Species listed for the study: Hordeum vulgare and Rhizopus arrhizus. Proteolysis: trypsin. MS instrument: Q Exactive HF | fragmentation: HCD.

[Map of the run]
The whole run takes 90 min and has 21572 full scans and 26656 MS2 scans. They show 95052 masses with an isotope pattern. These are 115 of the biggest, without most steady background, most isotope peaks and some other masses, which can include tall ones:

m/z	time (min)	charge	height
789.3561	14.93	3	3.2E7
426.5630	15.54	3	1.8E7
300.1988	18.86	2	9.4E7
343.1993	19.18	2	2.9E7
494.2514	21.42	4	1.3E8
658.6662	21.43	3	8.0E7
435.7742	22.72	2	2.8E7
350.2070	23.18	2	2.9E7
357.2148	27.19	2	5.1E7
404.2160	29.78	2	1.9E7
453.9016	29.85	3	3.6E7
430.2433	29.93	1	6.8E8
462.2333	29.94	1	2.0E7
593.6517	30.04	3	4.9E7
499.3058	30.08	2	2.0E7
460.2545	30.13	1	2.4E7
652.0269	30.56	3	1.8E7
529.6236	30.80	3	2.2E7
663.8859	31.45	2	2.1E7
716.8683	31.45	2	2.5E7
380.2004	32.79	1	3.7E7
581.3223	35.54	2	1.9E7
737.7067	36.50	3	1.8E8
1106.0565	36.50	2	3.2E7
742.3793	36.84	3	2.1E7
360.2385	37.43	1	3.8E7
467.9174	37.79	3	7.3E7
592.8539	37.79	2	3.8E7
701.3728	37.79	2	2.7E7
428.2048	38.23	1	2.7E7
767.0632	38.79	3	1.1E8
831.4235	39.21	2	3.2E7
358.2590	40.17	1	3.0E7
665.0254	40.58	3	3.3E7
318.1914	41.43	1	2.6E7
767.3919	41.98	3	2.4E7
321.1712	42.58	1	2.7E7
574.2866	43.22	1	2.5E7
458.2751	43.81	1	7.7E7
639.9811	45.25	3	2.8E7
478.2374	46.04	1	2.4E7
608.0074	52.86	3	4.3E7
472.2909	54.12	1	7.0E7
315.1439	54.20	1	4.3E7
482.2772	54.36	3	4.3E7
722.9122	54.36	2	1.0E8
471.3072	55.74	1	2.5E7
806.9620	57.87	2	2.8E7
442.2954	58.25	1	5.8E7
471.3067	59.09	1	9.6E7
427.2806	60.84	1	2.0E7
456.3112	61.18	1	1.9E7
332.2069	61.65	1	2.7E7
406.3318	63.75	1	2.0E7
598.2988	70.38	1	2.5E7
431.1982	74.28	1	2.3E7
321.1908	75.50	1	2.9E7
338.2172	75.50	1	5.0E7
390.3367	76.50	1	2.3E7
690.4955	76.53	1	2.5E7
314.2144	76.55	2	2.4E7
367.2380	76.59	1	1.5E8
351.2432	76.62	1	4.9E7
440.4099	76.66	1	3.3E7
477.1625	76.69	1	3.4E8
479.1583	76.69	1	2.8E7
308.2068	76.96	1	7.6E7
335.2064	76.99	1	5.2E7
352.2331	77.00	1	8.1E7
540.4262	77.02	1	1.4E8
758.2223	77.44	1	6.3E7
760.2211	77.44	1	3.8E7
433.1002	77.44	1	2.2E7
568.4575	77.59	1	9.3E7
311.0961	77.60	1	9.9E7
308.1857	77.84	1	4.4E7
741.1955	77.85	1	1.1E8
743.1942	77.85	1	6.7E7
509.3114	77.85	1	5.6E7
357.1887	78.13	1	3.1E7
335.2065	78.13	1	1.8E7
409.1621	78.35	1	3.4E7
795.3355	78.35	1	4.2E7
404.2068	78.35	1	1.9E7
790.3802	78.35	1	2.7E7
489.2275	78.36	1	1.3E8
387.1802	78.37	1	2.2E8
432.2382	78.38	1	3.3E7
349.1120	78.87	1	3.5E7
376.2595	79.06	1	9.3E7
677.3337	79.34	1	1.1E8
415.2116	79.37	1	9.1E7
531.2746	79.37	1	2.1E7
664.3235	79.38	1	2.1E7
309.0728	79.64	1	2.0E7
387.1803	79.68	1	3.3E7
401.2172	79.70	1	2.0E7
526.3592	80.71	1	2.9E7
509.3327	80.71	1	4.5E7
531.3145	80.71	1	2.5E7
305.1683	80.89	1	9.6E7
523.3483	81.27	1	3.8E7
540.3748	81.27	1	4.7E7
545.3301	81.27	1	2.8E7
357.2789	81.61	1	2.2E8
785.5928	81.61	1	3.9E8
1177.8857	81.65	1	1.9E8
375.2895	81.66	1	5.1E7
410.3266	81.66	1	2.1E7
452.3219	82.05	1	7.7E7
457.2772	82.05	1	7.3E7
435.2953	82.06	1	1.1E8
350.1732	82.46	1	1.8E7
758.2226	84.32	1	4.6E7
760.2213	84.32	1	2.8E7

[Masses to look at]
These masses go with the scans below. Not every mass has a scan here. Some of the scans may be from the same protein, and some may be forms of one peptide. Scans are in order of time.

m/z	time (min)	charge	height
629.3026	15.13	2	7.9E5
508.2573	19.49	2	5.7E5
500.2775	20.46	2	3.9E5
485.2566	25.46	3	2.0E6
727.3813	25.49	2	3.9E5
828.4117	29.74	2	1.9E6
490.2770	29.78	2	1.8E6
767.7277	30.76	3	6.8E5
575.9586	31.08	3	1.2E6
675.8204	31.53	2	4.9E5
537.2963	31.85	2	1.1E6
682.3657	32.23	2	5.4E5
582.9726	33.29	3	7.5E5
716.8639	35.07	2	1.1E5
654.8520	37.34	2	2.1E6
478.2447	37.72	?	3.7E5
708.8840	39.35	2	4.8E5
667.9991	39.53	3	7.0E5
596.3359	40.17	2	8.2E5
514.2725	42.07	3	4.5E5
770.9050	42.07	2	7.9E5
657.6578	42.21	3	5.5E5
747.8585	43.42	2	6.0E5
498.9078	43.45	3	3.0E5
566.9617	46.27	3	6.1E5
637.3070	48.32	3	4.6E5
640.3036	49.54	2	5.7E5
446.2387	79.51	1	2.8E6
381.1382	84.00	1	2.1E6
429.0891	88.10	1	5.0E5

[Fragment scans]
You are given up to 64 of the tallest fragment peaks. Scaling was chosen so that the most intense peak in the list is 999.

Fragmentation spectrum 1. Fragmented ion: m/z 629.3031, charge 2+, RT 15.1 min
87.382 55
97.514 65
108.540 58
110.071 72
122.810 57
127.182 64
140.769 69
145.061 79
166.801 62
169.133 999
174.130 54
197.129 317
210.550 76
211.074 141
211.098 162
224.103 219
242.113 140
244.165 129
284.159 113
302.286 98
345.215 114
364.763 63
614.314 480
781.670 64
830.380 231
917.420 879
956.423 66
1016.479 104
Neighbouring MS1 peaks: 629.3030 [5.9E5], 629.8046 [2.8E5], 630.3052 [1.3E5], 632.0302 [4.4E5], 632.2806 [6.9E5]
Potential peptides:
  GSPVSSEPGDTPK [very high, 99%]
From: Alpha-amylase/trypsin inhibitor CMa (IAT1, P28041, Hordeum vulgare)
Explained peaks:
244.17  y(2)
345.22  y(3)
614.31  y(6)
830.38  y(8)
917.42  y(9)
1016.48  y(10)
145.06  b(2)
242.11  b(3)
224.10  b(3)-H2O
169.13  internal PV-CO
197.13  internal PV
284.16  internal SPV

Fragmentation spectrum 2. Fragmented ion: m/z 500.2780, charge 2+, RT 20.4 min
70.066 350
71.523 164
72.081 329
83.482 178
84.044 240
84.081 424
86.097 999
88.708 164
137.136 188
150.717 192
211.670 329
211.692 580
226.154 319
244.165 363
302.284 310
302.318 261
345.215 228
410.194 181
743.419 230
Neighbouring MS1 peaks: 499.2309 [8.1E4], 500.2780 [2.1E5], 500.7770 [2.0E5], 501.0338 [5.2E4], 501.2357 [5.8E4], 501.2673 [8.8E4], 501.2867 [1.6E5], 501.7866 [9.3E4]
Potential peptides:
  QQGLDITPK [high, 90%]
From: Sucrose synthase 1 (SS1, P31922, Hordeum vulgare) (or a close relative)
Explained peaks:
244.17  y(2)
345.22  y(3)
743.42  y(7)
226.15  y(2)-H2O
70.07  immonium P
84.04  immonium Q-NH3
84.08  immonium K-NH3
86.10  immonium L/I

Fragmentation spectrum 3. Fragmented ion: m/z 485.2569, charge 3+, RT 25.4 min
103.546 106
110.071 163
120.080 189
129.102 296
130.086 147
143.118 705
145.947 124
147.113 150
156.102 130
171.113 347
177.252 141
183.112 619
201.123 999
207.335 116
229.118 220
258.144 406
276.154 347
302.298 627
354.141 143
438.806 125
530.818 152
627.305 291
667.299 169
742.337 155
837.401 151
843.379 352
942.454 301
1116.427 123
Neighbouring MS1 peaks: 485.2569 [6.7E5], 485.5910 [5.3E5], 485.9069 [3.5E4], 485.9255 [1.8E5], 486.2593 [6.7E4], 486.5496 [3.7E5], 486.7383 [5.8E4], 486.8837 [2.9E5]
Potential peptides:
  EVIGIVTDHVDEK [very high, 99%]
From: Peptide hydrolase (G6F64_005021, A0A9P7BT63)
Explained peaks:
147.11  y(1)
276.15  y(2)
627.31  y(5)
742.34  y(6)
843.38  y(7)
942.45  y(8)
229.12  b(2)
129.10  y(1)-H2O
130.09  y(1)-NH3
258.14  y(2)-H2O
201.12  a(2)
143.12  internal IG-CO
171.11  internal IG
354.14  internal TDH
110.07  immonium H

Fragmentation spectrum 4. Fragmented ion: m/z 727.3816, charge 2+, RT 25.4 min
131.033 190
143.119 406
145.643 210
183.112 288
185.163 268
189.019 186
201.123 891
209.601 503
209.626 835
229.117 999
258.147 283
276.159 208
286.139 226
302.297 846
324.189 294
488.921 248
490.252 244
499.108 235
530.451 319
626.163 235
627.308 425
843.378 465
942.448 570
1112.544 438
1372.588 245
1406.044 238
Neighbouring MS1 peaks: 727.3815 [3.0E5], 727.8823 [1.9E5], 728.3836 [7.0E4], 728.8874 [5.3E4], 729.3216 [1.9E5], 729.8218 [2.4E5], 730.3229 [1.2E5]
Same neutral mass as scan 3, at another charge and at about the same time. The peaks in common include that scan's b(2), y(2), y(5), y(7) and y(8).
Potential peptides:
  EVIGIVTDHVDEK [very high, 99%]
From: Peptide hydrolase (G6F64_005021, A0A9P7BT63)
Explained peaks:
276.16  y(2)
490.25  y(4)
627.31  y(5)
843.38  y(7)
942.45  y(8)
1112.54  y(10)
229.12  b(2)
258.15  y(2)-H2O
324.19  b(3)-H2O
201.12  a(2)

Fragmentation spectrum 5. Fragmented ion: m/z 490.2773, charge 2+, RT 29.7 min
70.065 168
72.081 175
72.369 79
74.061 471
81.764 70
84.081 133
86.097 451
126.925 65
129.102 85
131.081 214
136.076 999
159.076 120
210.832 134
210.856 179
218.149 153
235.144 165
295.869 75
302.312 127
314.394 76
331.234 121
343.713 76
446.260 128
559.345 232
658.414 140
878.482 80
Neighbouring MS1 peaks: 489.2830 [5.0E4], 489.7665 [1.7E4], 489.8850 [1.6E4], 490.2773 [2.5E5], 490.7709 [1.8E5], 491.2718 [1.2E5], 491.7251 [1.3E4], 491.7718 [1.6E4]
Potential peptides:
  TGYVLDIAK [very high, 99%]
From: Ricin B lectin domain-containing protein (G6F51_000705, A0A9P6YNR1)
Explained peaks:
218.15  y(2)
331.23  y(3)
446.26  y(4)
559.35  y(5)
658.41  y(6)
159.08  b(2)
129.10  y(1)-H2O
74.06  a(1)
131.08  a(2)
72.08  immonium V
84.08  immonium K-NH3
86.10  immonium L/I
136.08  immonium Y

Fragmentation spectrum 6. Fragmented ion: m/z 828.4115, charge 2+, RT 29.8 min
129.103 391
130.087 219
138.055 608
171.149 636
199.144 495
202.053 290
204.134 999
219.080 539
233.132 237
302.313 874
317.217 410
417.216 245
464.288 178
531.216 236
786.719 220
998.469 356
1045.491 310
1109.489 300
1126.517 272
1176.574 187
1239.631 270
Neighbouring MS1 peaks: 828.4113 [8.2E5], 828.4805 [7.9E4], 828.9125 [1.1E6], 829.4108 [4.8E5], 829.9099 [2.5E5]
Potential peptides:
  VVAM(+15.99)LQNDM(+15.99)TGFIGK [very high, 99%]
From: Peptide hydrolase (G6F64_005021, A0A9P7BT63)
Explained peaks:
204.13  y(2)
317.22  y(3)
464.29  y(4)
998.47  y(9)
1126.52  y(10)
199.14  b(2)
417.22  b(4)
129.10  y(1)-H2O
130.09  y(1)-NH3
1109.49  y(10)-NH3
171.15  a(2)
219.08  internal AM(+15.99)

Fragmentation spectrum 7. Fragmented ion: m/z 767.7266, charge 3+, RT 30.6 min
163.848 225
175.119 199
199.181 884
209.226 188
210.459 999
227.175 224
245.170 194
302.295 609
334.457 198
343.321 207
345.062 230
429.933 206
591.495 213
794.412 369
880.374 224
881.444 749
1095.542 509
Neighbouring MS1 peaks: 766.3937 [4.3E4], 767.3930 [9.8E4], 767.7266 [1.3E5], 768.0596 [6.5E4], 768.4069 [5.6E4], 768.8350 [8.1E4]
Potential peptides:
  ILSENAHNNLVDVSTVQQYR via the M+1 peak [low, 45%]
  LLSENAHNNLVDVSTVQQYR via the M+1 peak [low, 45%]
From: Ricin B lectin domain-containing protein (G6F51_000705, A0A9P6YNR1)
Explained peaks (first sequence):
175.12  y(1)
794.41  y(6)
881.44  y(7)
1095.54  y(9)
227.18  b(2)
199.18  a(2)

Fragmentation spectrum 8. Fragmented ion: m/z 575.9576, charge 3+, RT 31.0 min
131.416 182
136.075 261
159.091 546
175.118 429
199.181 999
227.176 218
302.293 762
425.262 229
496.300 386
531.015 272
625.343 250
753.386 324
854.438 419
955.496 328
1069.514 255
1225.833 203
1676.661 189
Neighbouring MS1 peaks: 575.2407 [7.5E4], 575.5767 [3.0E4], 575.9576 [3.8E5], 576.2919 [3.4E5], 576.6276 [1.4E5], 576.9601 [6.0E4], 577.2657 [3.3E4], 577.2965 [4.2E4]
Potential peptides:
  LLEDWNTTQEALHR [very high, 99%]
From: Alpha-1,4 glucan phosphorylase (G6F51_008456, A0A9P6Y6E5)
Explained peaks:
175.12  y(1)
425.26  y(3)
496.30  y(4)
625.34  y(5)
854.44  y(7)
955.50  y(8)
227.18  b(2)
199.18  a(2)
159.09  immonium W

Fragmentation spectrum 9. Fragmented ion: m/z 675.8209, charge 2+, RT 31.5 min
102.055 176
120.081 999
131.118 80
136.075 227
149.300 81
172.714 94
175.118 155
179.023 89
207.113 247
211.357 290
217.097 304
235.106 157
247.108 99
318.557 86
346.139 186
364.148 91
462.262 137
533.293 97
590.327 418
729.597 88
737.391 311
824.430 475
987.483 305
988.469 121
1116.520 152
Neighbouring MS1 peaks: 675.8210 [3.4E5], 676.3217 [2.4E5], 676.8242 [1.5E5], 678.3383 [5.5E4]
Potential peptides:
  FSEYSFGATVSR [very high, 99%]
From: Ricin B lectin domain-containing protein (G6F51_000705, A0A9P6YNR1)
Explained peaks:
175.12  y(1)
462.26  y(4)
533.29  y(5)
590.33  y(6)
737.39  y(7)
824.43  y(8)
987.48  y(9)
1116.52  y(10)
235.11  b(2)
364.15  b(3)
217.10  b(2)-H2O
346.14  b(3)-H2O
207.11  a(2)
102.06  immonium E
120.08  immonium F
136.08  immonium Y

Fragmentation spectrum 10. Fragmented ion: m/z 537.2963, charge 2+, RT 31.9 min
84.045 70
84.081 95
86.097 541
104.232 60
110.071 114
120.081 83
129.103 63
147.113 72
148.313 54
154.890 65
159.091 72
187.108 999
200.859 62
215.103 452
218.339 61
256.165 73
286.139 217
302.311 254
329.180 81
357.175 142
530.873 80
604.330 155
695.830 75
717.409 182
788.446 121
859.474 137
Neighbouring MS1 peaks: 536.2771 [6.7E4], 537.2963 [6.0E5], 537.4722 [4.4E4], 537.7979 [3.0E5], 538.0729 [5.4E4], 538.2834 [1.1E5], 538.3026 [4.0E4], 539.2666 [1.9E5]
Potential peptides:
  DVAAIIEQSK [very high, 99%]
From: Ricin B lectin domain-containing protein (G6F51_000705, A0A9P6YNR1)
Explained peaks:
147.11  y(1)
604.33  y(5)
717.41  y(6)
788.45  y(7)
859.47  y(8)
215.10  b(2)
286.14  b(3)
357.18  b(4)
129.10  y(1)-H2O
187.11  a(2)
329.18  a(4)
256.17  internal AAI
84.05  immonium E-H2O
84.08  immonium K-NH3
86.10  immonium L/I

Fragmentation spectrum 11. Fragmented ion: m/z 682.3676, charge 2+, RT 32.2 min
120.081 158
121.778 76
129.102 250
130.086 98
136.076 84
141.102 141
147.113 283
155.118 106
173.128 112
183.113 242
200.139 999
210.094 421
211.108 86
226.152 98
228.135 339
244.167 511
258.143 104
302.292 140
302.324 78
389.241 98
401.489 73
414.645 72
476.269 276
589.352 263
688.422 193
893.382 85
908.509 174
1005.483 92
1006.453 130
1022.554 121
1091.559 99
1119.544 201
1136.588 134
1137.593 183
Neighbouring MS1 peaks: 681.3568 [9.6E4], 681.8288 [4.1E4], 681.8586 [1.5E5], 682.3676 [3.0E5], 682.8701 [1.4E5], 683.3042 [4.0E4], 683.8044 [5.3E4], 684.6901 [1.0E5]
Potential peptides:
  NLNNGYVLSIEK [very high, 99%]
From: Ricin B lectin domain-containing protein (G6F51_000705, A0A9P6YNR1)
Explained peaks:
147.11  y(1)
389.24  y(3)
476.27  y(4)
589.35  y(5)
688.42  y(6)
908.51  y(8)
1022.55  y(9)
1136.59  y(10)
228.14  b(2)
129.10  y(1)-H2O
130.09  y(1)-NH3
258.14  y(2)-H2O
211.11  b(2)-NH3
200.14  a(2)
136.08  immonium Y
1137.59  y(10) isotope

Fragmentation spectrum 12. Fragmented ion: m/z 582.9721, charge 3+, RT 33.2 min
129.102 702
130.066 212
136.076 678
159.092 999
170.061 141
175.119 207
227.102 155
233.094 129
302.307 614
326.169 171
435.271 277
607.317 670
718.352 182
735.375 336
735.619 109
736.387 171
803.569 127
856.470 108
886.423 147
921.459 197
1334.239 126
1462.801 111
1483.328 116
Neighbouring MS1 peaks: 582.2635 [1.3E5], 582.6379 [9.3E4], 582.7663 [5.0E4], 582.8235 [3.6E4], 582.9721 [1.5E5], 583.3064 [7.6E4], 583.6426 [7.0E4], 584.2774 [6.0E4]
Potential peptides:
  KVPEVNSAWQGDFIR via the M+1 peak [high, 90%]
From: Acetyltransferase component of pyruvate dehydrogenase complex (G6F51_011044, A0A9P7C579)
Explained peaks:
175.12  y(1)
435.27  y(3)
607.32  y(5)
735.38  y(6)
921.46  y(7)
718.35  y(6)-NH3
227.10  internal PE
326.17  internal VPE
159.09  immonium W

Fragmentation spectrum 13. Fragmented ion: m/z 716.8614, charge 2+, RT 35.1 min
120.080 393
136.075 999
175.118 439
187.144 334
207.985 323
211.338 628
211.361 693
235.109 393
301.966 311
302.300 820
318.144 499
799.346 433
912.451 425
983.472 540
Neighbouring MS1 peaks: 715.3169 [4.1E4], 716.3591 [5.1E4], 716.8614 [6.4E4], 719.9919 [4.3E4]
Potential peptides:
  YATIAISDSFSTR via the M+1 peak [high, 90%]
From: Ricin B lectin domain-containing protein (G6F51_000705, A0A9P6YNR1)
Explained peaks:
175.12  y(1)
799.35  y(7)
912.45  y(8)
983.47  y(9)
235.11  b(2)
318.14  b(3)-H2O
120.08  immonium F
136.08  immonium Y

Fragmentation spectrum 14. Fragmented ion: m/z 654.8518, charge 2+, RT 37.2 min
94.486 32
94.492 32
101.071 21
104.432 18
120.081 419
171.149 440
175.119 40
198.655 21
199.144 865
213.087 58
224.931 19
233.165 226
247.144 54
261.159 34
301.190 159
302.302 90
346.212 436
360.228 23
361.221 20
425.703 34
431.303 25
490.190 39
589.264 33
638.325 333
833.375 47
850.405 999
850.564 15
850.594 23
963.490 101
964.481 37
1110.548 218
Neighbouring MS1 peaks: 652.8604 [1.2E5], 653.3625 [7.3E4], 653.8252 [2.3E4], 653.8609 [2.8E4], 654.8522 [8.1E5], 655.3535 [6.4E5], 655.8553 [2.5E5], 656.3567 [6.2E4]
Potential peptides:
  VVFIPDYNVSR [very high, 99%]
From: Alpha-1,4 glucan phosphorylase (G6F51_008456, A0A9P6Y6E5)
Explained peaks:
175.12  y(1)
361.22  y(3)
638.33  y(5)
850.41  y(7)
425.70  y(7)++
963.49  y(8)
1110.55  y(9)
199.14  b(2)
346.21  b(3)
833.38  y(7)-NH3
171.15  a(2)
213.09  internal PD
233.17  internal FI-CO
247.14  internal VF
261.16  internal FI
360.23  internal VFI
490.19  internal PDYN
589.26  internal PDYNV
120.08  immonium F

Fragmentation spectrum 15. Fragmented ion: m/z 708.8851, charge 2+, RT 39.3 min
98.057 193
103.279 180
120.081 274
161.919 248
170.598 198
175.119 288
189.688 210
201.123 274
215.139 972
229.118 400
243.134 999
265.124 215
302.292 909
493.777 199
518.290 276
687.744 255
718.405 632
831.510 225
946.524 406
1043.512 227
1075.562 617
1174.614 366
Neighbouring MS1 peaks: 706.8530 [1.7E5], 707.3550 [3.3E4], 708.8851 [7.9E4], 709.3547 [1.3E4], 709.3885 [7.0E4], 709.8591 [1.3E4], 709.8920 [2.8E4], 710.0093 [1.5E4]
Potential peptides:
  IEVEDITVITER [very high, 99%]
From: Ricin B lectin domain-containing protein (G6F51_000705, A0A9P6YNR1)
Explained peaks:
175.12  y(1)
518.29  y(4)
718.41  y(6)
831.51  y(7)
946.52  y(8)
1075.56  y(9)
1174.61  y(10)
243.13  b(2)
215.14  a(2)
201.12  internal TV
229.12  internal EV

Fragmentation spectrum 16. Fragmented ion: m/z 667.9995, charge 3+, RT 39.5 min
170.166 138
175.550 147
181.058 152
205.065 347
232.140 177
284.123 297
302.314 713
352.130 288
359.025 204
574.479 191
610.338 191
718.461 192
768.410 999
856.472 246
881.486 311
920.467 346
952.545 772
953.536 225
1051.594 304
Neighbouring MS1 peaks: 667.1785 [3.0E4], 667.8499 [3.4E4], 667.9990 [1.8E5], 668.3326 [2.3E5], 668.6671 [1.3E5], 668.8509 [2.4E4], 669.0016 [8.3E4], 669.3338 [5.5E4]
Potential peptides:
  M(+15.99)GFNDQEIVALTGGHALGR [high, 90%]
From: Peroxidase (G6F64_009973, A0A9P7BNU5)
Explained peaks:
232.14  y(2)
610.34  y(6)
768.41  y(8)
881.49  y(9)
1051.59  y(11)
205.07  b(2)
352.13  b(3)

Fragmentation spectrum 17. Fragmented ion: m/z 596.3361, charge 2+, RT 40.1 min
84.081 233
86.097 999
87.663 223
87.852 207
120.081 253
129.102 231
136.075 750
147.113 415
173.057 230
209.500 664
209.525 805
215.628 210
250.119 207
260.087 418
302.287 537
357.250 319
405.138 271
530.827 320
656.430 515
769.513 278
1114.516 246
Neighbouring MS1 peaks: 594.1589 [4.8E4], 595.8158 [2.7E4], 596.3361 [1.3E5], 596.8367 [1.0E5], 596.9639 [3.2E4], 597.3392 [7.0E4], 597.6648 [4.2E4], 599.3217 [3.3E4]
Potential peptides:
  DGSYIVLSPIK [very high, 99%]
From: Ricin B lectin domain-containing protein (G6F51_000705, A0A9P6YNR1)
Explained peaks:
147.11  y(1)
357.25  y(3)
656.43  y(6)
769.51  y(7)
173.06  b(2)
260.09  b(3)
129.10  y(1)-H2O
405.14  b(4)-H2O
84.08  immonium K-NH3
86.10  immonium L/I
136.08  immonium Y

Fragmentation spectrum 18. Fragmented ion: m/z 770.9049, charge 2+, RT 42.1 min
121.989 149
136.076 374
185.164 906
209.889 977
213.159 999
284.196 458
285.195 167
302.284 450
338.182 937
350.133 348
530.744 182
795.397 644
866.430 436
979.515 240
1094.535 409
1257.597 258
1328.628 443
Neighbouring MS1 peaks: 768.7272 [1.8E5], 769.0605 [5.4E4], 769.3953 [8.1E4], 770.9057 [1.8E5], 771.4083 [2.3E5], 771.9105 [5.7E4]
Potential peptides:
  VIAYDLAGSVVDYR [very high, 99%]
From: Ricin B lectin domain-containing protein (G6F51_000705, A0A9P6YNR1)
Explained peaks:
338.18  y(2)
795.40  y(7)
866.43  y(8)
979.52  y(9)
1094.54  y(10)
1257.60  y(11)
1328.63  y(12)
213.16  b(2)
284.20  b(3)
185.16  a(2)
350.13  internal AYD
136.08  immonium Y

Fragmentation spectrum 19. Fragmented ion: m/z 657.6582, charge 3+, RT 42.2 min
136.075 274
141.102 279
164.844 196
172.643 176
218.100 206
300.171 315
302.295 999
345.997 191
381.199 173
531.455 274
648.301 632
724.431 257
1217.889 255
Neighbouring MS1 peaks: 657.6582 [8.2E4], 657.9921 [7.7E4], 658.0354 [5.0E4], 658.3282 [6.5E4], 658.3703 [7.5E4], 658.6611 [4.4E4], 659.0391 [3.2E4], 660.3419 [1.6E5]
Potential peptides:
  IWLDPNEVNEISNANSR [low, 60%]
From: Ribosomal protein L19 (G6F51_008875, A0A9P6Y5E7), if the peptide is right
Explained peaks:
648.30  y(6)
381.20  y(7)++
300.17  b(2)

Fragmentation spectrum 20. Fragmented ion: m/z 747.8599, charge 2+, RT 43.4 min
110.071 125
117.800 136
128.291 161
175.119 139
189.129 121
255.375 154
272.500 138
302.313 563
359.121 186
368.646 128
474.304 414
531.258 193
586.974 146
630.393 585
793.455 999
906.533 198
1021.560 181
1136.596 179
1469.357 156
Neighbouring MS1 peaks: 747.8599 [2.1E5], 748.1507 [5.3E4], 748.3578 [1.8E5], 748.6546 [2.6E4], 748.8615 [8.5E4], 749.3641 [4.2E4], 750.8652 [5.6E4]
Potential peptides:
  DDQDDIYGVVLSR [very high, 99%]
From: Uncharacterized protein (G6F51_001115, A0A9P6YMV5)
Explained peaks:
175.12  y(1)
474.30  y(4)
630.39  y(6)
793.46  y(7)
906.53  y(8)
1021.56  y(9)
1136.60  y(10)
359.12  b(3)

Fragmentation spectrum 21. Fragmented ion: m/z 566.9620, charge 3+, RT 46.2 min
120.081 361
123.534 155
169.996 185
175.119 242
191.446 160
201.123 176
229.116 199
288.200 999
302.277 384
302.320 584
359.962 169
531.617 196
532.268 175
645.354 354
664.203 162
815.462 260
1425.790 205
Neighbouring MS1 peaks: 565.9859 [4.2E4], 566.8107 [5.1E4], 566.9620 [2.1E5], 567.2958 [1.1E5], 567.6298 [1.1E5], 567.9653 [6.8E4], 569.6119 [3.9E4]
Potential peptides:
  VEEEHFLAVIEDLR [high, 90%]
From: Ricin B lectin domain-containing protein (G6F51_000705, A0A9P6YNR1)
Explained peaks:
175.12  y(1)
288.20  y(2)
532.27  y(4)
645.35  y(5)
815.46  y(7)
229.12  b(2)
201.12  a(2)
120.08  immonium F

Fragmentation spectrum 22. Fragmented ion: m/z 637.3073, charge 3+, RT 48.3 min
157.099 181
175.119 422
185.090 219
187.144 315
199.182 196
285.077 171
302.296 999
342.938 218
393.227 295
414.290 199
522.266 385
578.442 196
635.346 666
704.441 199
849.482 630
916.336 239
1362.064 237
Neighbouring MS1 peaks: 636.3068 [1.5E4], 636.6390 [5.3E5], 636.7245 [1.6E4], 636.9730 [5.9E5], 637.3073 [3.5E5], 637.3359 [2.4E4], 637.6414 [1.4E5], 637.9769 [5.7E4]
Potential peptides:
  SPGADDDGSGTVTILEAFR via the M+2 peak [high, 90%]
From: Peptide hydrolase (G6F64_005021, A0A9P7BT63)
Explained peaks:
175.12  y(1)
393.23  y(3)
522.27  y(4)
635.35  y(5)
849.48  y(7)
185.09  b(2)
157.10  a(2)

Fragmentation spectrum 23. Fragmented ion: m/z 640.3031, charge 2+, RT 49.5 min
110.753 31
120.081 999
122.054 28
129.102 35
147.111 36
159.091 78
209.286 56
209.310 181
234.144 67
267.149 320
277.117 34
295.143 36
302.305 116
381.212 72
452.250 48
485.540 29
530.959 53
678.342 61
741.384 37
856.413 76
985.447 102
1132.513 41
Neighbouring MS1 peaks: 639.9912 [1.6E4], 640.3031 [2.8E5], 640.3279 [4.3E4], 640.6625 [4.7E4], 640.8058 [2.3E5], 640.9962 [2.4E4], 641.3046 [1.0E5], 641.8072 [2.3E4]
Potential peptides:
  FFEDFAAAFSK [very high, 99%]
From: Peroxidase (G6F64_009973, A0A9P7BNU5)
Explained peaks:
147.11  y(1)
234.14  y(2)
381.21  y(3)
452.25  y(4)
741.38  y(7)
856.41  y(8)
985.45  y(9)
1132.51  y(10)
295.14  b(2)
129.10  y(1)-H2O
267.15  a(2)
277.12  internal FE
120.08  immonium F

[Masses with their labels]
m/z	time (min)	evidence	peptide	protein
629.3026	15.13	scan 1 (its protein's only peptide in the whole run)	GSPVSSEPGDTPK	IAT1 (rests on one peptide)
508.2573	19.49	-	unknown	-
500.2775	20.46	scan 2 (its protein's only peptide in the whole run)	QQGLDITPK	SS1 (or a close relative) (rests on one peptide)
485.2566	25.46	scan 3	EVIGIVTDHVDEK	Peptide hydrolase (A0A9P7BT63)
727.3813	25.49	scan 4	EVIGIVTDHVDEK	Peptide hydrolase (A0A9P7BT63)
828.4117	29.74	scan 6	VVAM(+15.99)LQNDM(+15.99)TGFIGK	Peptide hydrolase (A0A9P7BT63)
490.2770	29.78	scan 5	TGYVLDIAK	Ricin B lectin domain-containing protein (A0A9P6YNR1)
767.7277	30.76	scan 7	ILSENAHNNLVDVSTVQQYR via the M+1 peak (I or L uncertain)	Ricin B lectin domain-containing protein (A0A9P6YNR1)
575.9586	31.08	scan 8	LLEDWNTTQEALHR	Alpha-1,4 glucan phosphorylase (A0A9P6Y6E5)
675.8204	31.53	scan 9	FSEYSFGATVSR	Ricin B lectin domain-containing protein (A0A9P6YNR1)
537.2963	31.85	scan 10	DVAAIIEQSK	Ricin B lectin domain-containing protein (A0A9P6YNR1)
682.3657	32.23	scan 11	NLNNGYVLSIEK	Ricin B lectin domain-containing protein (A0A9P6YNR1)
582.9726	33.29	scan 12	KVPEVNSAWQGDFIR via the M+1 peak	Acetyltransferase component of pyruvate dehydrogenase complex (A0A9P7C579)
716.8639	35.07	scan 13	YATIAISDSFSTR via the M+1 peak	Ricin B lectin domain-containing protein (A0A9P6YNR1)
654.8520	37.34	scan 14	VVFIPDYNVSR	Alpha-1,4 glucan phosphorylase (A0A9P6Y6E5)
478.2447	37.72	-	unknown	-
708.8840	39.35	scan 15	IEVEDITVITER	Ricin B lectin domain-containing protein (A0A9P6YNR1)
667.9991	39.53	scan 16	M(+15.99)GFNDQEIVALTGGHALGR	Peroxidase (A0A9P7BNU5)
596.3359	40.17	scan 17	DGSYIVLSPIK	Ricin B lectin domain-containing protein (A0A9P6YNR1)
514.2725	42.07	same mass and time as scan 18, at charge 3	VIAYDLAGSVVDYR	Ricin B lectin domain-containing protein (A0A9P6YNR1)
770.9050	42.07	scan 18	VIAYDLAGSVVDYR	Ricin B lectin domain-containing protein (A0A9P6YNR1)
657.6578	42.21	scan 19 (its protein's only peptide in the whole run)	IWLDPNEVNEISNANSR (uncertain)	Ribosomal protein L19 (A0A9P6Y5E7), if the peptide is right (rests on one peptide)
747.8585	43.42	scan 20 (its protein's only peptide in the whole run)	DDQDDIYGVVLSR	Uncharacterized protein (A0A9P6YMV5) (rests on one peptide)
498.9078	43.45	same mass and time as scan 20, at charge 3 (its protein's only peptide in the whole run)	DDQDDIYGVVLSR	Uncharacterized protein (A0A9P6YMV5) (rests on one peptide)
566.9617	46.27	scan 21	VEEEHFLAVIEDLR	Ricin B lectin domain-containing protein (A0A9P6YNR1)
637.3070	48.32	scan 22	SPGADDDGSGTVTILEAFR via the M+2 peak	Peptide hydrolase (A0A9P7BT63)
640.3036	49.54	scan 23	FFEDFAAAFSK	Peroxidase (A0A9P7BNU5)
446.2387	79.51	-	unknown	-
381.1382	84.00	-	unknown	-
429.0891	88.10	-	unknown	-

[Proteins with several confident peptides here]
- Scans 3, 4, 6 and 22: 3 peptides of Peptide hydrolase (G6F64_005021, A0A9P7BT63). These scans cover residues 200-218, 260-274 and 279-291 of its 385 residues.
- Scans 5, 7, 9, 10, 11, 13, 15, 17, 18 and 21: 10 peptides of Ricin B lectin domain-containing protein (G6F51_000705, A0A9P6YNR1). These scans cover residues 13-24, 59-67, 1451-1461, 2536-2547, 3181-3194, 4120-4139, 4283-4292, 5614-5625, 5675-5688 and 5796-5808 of its 5940 residues.
- Scans 8 and 14: 2 peptides of Alpha-1,4 glucan phosphorylase (G6F51_008456, A0A9P6Y6E5). These scans cover residues 318-331 and 900-910 of its 1090 residues.
- Scans 16 and 23: 2 peptides of Peroxidase (G6F64_009973, A0A9P7BNU5). These scans cover residues 236-254 and 335-345 of its 367 residues.